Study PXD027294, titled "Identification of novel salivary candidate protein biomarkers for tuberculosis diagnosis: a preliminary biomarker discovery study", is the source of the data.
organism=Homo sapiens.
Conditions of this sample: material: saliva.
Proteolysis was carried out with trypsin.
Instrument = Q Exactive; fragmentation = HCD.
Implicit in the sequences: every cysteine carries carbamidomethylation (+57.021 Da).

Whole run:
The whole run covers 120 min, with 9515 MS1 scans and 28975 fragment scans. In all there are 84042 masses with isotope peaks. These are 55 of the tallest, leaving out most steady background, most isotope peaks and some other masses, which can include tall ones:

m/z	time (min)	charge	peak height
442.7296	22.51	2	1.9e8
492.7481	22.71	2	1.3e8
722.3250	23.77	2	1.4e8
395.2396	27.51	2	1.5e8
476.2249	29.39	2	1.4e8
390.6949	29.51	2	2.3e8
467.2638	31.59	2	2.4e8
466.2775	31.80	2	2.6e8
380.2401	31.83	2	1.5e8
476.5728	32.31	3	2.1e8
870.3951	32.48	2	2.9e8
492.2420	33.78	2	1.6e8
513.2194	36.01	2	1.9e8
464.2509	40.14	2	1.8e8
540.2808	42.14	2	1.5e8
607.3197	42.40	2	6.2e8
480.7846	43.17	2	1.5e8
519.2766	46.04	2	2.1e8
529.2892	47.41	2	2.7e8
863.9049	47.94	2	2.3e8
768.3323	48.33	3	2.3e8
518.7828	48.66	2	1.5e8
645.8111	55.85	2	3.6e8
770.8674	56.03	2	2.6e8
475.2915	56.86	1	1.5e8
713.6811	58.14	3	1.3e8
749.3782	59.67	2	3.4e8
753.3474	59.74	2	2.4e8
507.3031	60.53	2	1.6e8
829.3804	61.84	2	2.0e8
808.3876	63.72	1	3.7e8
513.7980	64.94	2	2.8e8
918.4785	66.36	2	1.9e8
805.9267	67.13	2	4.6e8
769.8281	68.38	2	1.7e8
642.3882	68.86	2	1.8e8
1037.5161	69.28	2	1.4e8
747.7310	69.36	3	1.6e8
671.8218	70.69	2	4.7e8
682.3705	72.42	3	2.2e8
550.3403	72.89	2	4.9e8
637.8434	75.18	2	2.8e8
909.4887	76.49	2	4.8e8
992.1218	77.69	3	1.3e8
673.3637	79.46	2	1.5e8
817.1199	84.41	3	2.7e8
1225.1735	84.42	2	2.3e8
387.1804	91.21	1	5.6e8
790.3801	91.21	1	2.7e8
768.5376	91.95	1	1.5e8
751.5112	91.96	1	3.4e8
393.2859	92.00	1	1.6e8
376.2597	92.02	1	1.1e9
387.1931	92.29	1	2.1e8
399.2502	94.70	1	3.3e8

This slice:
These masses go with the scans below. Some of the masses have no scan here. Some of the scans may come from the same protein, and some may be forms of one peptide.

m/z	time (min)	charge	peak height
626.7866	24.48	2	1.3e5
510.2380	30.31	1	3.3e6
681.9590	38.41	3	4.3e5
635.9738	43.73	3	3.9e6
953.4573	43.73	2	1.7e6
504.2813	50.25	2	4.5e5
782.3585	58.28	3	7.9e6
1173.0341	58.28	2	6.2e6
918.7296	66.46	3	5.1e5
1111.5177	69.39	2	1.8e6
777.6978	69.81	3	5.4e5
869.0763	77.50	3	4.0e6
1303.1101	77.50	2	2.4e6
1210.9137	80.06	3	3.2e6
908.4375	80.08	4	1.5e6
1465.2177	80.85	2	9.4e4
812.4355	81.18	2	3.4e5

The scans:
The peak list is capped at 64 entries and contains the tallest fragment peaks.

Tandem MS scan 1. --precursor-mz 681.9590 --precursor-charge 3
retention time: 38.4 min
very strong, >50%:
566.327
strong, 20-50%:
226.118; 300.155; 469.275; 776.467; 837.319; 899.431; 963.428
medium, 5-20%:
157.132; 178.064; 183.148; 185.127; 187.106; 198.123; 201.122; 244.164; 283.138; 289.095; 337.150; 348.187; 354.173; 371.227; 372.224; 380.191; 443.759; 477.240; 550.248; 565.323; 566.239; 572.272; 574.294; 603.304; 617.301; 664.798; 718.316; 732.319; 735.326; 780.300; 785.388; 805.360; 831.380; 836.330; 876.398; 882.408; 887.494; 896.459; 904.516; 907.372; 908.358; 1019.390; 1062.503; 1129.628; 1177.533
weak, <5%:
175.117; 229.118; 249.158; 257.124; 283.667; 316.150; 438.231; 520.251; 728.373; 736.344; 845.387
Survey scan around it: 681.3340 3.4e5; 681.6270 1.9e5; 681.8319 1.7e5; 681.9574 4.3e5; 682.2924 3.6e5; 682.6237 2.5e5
Assignment: LSDAGQYLCQAGDDSN(+0.98)SNK 85%
Source protein: Polymeric immunoglobulin receptor (PIGR, P01833)
Marked peaks:
y(8) 837.319
y(3) 348.187
b(6) 572.272
b(7) 735.326
y(5) 550.248
y(9) 908.358
b(8)-NH3 831.380
b(2) 201.122
y(10)-NH3 1019.390
y(7) 780.300
b(3) 316.150

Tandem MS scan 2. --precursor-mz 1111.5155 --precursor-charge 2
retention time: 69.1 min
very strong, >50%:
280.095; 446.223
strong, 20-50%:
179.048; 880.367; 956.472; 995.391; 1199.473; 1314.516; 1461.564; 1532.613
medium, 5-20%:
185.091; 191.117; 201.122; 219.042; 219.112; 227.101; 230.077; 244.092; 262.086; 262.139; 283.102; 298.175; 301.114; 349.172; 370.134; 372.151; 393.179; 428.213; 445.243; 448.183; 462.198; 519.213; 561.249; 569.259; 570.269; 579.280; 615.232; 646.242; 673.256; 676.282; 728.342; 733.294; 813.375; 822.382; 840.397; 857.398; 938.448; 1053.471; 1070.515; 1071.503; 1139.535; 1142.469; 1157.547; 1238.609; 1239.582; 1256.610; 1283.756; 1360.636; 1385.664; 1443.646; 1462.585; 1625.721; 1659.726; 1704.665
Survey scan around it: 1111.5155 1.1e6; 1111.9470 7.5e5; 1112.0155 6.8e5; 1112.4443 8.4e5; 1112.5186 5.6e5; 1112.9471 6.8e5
Assignment: SPIFGPEEVNSVEGNSVSITC 99%
Source protein: Polymeric immunoglobulin receptor (PIGR, P01833)
Marked peaks:
y(2) 280.095
y(1) 179.048
b(9) 956.472
b(8) 857.398
EGN internal 301.114
b(12) 1256.610
b(3) 298.175
b(12)-H2O 1238.609
b(11)-H2O 1139.535
b(13) 1385.664
b(10) 1070.515
b(4) 445.243
b(11) 1157.547
y(4)-H2O 462.198
y(2)-H2O 262.086
b(9)-H2O 938.448
y(3) 393.179
b(2) 185.091
b(16)-H2O 1625.721
b(12)-NH3 1239.582
y(5) 579.280
EGN-H2O internal 283.102

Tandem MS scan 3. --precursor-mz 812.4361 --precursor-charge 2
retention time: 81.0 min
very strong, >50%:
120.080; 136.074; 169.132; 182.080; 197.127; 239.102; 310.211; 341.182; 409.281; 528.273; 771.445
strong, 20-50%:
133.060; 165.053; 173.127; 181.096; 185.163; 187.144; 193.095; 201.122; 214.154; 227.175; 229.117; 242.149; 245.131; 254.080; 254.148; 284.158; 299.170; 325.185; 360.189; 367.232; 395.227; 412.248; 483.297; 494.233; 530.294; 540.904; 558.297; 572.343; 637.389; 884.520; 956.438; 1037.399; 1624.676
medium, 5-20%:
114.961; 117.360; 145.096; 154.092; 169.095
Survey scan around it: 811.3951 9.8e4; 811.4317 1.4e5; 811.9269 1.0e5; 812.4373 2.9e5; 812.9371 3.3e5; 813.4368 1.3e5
Assignment: QIGLYPVLVIDSSGY 99%
Source protein: Polymeric immunoglobulin receptor (PIGR, P01833)
Marked peaks:
imm Y 136.074
PVLV internal 409.281
y(1) 182.080
PVL internal 310.211
y(2) 239.102
b(3) 299.170
b(8) 884.520
b(2) 242.149
PVLVID internal 637.389
a(2) 214.154
b(4)-NH3 395.227
YPV internal 360.189

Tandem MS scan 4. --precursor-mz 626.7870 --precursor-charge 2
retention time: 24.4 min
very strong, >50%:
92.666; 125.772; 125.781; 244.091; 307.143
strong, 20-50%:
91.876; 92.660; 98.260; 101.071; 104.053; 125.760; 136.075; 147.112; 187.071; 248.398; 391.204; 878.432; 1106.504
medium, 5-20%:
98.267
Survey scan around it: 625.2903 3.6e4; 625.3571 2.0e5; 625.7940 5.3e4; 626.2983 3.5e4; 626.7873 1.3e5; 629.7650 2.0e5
Assignment: GEGMSQAATICK 90%
Source protein: Fumarylacetoacetase (FAH, P16930)
Marked peaks:
b(3) 244.091
y(2) 307.143
y(8) 878.432
b(2) 187.071
y(1) 147.112
imm M 104.053
imm Q 101.071

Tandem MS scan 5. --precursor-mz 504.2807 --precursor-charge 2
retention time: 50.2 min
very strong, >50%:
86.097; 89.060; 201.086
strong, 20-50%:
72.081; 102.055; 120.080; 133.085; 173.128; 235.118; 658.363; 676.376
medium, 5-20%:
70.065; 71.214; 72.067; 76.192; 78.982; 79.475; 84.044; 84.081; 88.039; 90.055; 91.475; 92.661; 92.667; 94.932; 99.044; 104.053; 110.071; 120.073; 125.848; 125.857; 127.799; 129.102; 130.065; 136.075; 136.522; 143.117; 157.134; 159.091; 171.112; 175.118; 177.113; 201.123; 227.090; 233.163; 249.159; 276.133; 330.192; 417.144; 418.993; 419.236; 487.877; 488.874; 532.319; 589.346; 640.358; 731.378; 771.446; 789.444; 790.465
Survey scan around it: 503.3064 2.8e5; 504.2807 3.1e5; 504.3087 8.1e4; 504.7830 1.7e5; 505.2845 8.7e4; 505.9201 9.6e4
Assignment: HPLALGSLEA 99%
Source protein: Isoform 2 of Carbonic anhydrase 6 (CA6, P23280-2)
Marked peaks:
imm L/I 86.097
y(2)-H2O 201.086
imm E 102.055
b(7) 676.376
b(7)-H2O 658.363
b(2) 235.118
b(8)-H2O 771.446
imm P 70.065
b(3)-H2O 330.192
y(1) 90.055
imm E-H2O 84.044
b(4) 419.236
b(6) 589.346
imm H 110.071
b(5) 532.319

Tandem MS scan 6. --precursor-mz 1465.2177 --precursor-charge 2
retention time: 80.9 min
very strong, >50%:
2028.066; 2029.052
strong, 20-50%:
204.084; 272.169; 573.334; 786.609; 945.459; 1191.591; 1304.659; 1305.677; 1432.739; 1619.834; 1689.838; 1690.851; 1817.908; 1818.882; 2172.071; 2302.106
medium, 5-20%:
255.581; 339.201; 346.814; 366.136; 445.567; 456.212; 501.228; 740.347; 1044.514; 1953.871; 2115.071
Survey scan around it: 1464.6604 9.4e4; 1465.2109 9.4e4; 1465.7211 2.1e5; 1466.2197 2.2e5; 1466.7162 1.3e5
Assignment: SDGQLQEGSPIQAWQLFVNEESTIPR 99%
Source protein: Polymeric immunoglobulin receptor (PIGR, P01833)
Marked peaks:
y(17) 2028.066
y(15) 1817.908
y(10) 1191.591
y(14) M+1 1690.851
y(2) 272.169
y(19) 2172.071
y(12) 1432.739
y(14) 1689.838
y(8) 945.459
y(11) 1304.659
y(5) 573.334
y(9) 1044.514
y(18) 2115.071
PIQ internal 339.201
b(5) 501.228

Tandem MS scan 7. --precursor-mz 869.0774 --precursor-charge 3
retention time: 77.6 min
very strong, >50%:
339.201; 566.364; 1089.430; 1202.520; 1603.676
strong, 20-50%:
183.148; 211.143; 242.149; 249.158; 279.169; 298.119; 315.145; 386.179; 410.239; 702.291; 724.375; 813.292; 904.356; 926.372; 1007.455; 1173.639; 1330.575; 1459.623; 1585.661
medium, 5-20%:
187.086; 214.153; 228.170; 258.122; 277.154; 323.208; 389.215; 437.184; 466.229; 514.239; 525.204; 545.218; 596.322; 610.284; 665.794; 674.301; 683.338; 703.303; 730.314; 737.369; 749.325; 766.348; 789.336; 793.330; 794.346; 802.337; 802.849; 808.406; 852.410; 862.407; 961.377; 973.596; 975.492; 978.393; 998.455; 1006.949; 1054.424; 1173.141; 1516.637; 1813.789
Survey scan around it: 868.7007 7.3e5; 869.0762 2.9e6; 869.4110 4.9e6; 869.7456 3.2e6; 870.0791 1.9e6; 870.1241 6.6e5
Assignment: YLCGAHSDGQLQEGSPIQAWQLF 99%
Source protein: Polymeric immunoglobulin receptor (PIGR, P01833)
Marked peaks:
b(10) 1089.430
PIQ internal 339.201
b(11) 1202.520
b(15) 1603.676
PI-CO internal 183.148
b(12) 1330.575
PIQA internal 410.239
y(2) 279.169
b(15)-H2O 1585.661
a(2) 249.158
WQ internal 315.145
QAW internal 386.179
b(19)++ M+1 1007.455
b(13) 1459.623
QL internal 242.149
PIQAWQ internal 724.375
PI internal 211.143
b(8) 904.356
b(6) 702.291
y(3)-H2O 389.215
b(19)-NH3++ 998.455
b(14) 1516.637
b(13)++ 730.314
b(15)-H2O++ 793.330
b(2) 277.154
b(3) 437.184
QAWQ internal 514.239
b(9) 961.377
b(12)++ 665.794
b(15)++ 802.337
b(17) 1813.789
b(19)++ 1006.949
b(10)++ 545.218
QL-CO internal 214.153
AW internal 258.122
a(6) 674.301
b(7) 789.336

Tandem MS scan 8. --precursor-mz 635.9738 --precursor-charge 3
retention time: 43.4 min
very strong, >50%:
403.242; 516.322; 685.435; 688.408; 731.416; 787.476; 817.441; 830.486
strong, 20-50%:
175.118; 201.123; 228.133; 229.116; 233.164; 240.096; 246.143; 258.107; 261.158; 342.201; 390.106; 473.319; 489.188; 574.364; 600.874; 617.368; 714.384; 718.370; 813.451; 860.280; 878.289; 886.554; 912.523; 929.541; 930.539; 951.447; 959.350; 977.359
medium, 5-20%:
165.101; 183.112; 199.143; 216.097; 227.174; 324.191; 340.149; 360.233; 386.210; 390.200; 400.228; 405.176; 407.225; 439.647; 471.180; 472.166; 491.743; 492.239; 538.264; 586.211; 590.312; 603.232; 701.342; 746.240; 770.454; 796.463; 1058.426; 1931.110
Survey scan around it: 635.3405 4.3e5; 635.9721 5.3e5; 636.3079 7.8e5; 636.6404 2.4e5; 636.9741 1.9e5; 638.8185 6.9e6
Assignment: QSSGENCDVVVNTLGK(+43.01)R 90%
Source protein: Polymeric immunoglobulin receptor (PIGR, P01833)
Marked peaks:
y(6) 731.416
y(7) 830.486
y(3) 403.242
y(4) 516.322
y(7)-NH3 813.451
b(8) 878.289
y(1) 175.118
y(6)-NH3 714.384
y(8)-NH3 912.523
y(5) 617.368
b(8)-H2O 860.280
b(5) 489.188
b(9)-H2O 959.350
y(8) 929.541
b(9) 977.359
NCD internal 390.106
b(6)-NH3 586.211
b(2) 216.097
b(5)-H2O 471.180
b(10)-H2O 1058.426
VV internal 199.143
b(5)-NH3 472.166
y(3)-NH3 386.210
b(7)-NH3 746.240
b(6) 603.232
y(2)-NH3++ 165.101
y(7)-NH3++ 407.225

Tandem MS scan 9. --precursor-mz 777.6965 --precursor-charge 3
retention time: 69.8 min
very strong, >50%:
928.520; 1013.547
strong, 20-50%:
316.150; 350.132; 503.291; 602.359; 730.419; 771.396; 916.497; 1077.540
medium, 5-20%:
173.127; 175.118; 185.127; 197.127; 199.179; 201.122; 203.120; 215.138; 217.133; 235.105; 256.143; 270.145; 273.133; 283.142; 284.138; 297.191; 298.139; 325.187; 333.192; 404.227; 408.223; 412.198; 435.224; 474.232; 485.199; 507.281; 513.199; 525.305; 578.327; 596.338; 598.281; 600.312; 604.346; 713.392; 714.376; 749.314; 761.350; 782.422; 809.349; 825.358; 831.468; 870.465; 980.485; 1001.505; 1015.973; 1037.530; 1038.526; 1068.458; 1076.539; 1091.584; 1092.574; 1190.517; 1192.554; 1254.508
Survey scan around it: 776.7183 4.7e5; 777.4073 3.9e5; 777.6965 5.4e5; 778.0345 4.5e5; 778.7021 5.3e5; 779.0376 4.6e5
Assignment: MVGGQDTQEGEWPWQVSIQR 90%
Source protein: Serine protease 27 (PRSS27, Q9BQR3)
Marked peaks:
y(8) 1013.547
y(6) 730.419
y(4) 503.291
y(5) 602.359
y(7) 916.497
y(8)++ 507.281
y(1) 175.118
PWQ internal 412.198
a(2) 203.120
y(6)-NH3 713.392
y(9)++ 600.312

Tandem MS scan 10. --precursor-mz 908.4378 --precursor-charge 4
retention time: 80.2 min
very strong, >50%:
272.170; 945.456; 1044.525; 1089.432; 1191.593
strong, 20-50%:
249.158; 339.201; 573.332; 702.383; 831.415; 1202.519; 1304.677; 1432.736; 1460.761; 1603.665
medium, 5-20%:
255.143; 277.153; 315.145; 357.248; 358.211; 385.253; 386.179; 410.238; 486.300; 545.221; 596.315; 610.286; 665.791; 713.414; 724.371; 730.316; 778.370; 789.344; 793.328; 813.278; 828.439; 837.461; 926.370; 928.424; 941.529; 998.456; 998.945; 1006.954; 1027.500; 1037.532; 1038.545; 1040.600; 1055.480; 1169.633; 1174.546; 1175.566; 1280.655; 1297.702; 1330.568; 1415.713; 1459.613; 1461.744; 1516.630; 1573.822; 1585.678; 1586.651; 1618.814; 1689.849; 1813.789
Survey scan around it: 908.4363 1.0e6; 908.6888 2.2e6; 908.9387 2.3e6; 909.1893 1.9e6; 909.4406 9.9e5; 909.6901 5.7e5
Relative to scan 6, the neutral mass is about 701.30 Da heavier. Recurring here: scan 6's y(2), y(5), y(8), y(9), y(10), y(11), y(12) and y(14). Shifted by that mass: that scan's b(5) to 1202.519 (b(11) here).
Assignment: YLCGAHSDGQLQEGSPIQAWQLFVNEESTIPR 99%
Source protein: Polymeric immunoglobulin receptor (PIGR, P01833)
Marked peaks:
y(8) 945.456
y(10) 1191.593
y(2) 272.170
y(9) 1044.525
b(10) 1089.432
y(11) 1304.677
b(11) 1202.519
y(5) 573.332
PIQ internal 339.201
b(15) 1603.665
y(7) 831.415
y(12) 1432.736
a(2) 249.158
b(19)++ 1006.954
b(12) 1330.568
y(3) 385.253
b(13) 1459.613
PIQA internal 410.238
b(15)-NH3 1586.651
y(13) 1618.814
y(4) 486.300
PIQAWQ internal 724.371
QAW internal 386.179
b(12)++ 665.791
WQ internal 315.145
b(10)++ 545.221
y(14) 1689.849
y(12)-NH3 1415.713
y(2)-NH3 255.143
y(8)-NH3 928.424
b(15)-H2O++ 793.328
b(2) 277.153
b(13)++ 730.316
b(14) 1516.630
y(9)-NH3 1027.500
PIQAW internal 596.315

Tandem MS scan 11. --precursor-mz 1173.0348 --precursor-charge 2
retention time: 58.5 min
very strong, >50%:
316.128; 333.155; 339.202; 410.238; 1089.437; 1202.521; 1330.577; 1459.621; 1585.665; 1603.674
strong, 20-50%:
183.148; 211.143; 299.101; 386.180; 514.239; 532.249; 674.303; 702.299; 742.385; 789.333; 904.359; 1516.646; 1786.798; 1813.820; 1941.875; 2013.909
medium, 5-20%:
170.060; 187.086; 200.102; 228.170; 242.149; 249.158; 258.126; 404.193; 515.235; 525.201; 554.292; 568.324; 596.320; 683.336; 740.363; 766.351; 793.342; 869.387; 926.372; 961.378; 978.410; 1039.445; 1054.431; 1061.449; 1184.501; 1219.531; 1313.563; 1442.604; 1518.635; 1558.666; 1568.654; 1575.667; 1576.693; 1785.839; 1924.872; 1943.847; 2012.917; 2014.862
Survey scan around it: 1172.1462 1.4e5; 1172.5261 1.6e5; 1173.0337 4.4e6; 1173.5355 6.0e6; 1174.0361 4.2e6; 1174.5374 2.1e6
Relative to scan 7, this peptide measures about 260.16 Da lighter. Shared peaks include that scan's b(9), b(10), b(11), b(12), b(13), b(14), b(15) and b(17).
Assignment: YLCGAHSDGQLQEGSPIQAWQ 99%
Source protein: Polymeric immunoglobulin receptor (PIGR, P01833)
Marked peaks:
b(15) 1603.674
PIQ internal 339.202
b(10) 1089.437
y(2) 333.155
b(11) 1202.521
b(15)-H2O 1585.665
b(12) 1330.577
PIQA internal 410.238
b(13) 1459.621
y(2)-NH3 316.128
y(6) 742.385
PI-CO internal 183.148
b(8) 904.359
b(6) 702.299
b(17) 1813.820
b(14) 1516.646
y(3)-H2O 386.180
b(18) 1941.875
b(19) M+1 2013.909
PI internal 211.143
y(4) 532.249
b(7) 789.333
y(4)-H2O 514.239
a(6) 674.303
b(19) 2012.917
PIQAW internal 596.320
QA internal 200.102
b(9) 961.378
b(13)-NH3 1442.604
b(15)-H2O++ 793.342
a(2) 249.158
QL internal 242.149
b(12)-NH3 1313.563
b(11)-H2O 1184.501
a(10) 1061.449
y(3) 404.193

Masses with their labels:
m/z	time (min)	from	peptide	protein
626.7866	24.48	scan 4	GEGMSQAATICK	FAH
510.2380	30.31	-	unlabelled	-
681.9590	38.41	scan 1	LSDAGQYLCQAGDDSN(+0.98)SNK	PIGR
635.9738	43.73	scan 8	QSSGENCDVVVNTLGK(+43.01)R	PIGR
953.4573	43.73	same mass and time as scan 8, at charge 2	QSSGENCDVVVNTLGK(+43.01)R	PIGR
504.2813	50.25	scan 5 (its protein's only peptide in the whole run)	HPLALGSLEA	CA6 (rests on one peptide)
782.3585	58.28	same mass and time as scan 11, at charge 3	YLCGAHSDGQLQEGSPIQAWQ	PIGR
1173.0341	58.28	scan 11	YLCGAHSDGQLQEGSPIQAWQ	PIGR
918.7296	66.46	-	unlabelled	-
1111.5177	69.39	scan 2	SPIFGPEEVNSVEGNSVSITC	PIGR
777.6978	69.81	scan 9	MVGGQDTQEGEWPWQVSIQR	PRSS27
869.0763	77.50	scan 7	YLCGAHSDGQLQEGSPIQAWQLF	PIGR
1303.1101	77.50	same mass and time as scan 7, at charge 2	YLCGAHSDGQLQEGSPIQAWQLF	PIGR
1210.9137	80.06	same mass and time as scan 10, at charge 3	YLCGAHSDGQLQEGSPIQAWQLFVNEESTIPR	PIGR
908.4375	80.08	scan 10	YLCGAHSDGQLQEGSPIQAWQLFVNEESTIPR	PIGR
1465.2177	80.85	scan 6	SDGQLQEGSPIQAWQLFVNEESTIPR	PIGR
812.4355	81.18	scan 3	QIGLYPVLVIDSSGY	PIGR

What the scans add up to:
- Scans 1, 2, 3, 6, 7, 8, 10 and 11: 8 peptides of Polymeric immunoglobulin receptor (PIGR, P01833). These scans cover residues 20-40, 168-182, 212-230, 273-289 and 323-354 of its 764 residues.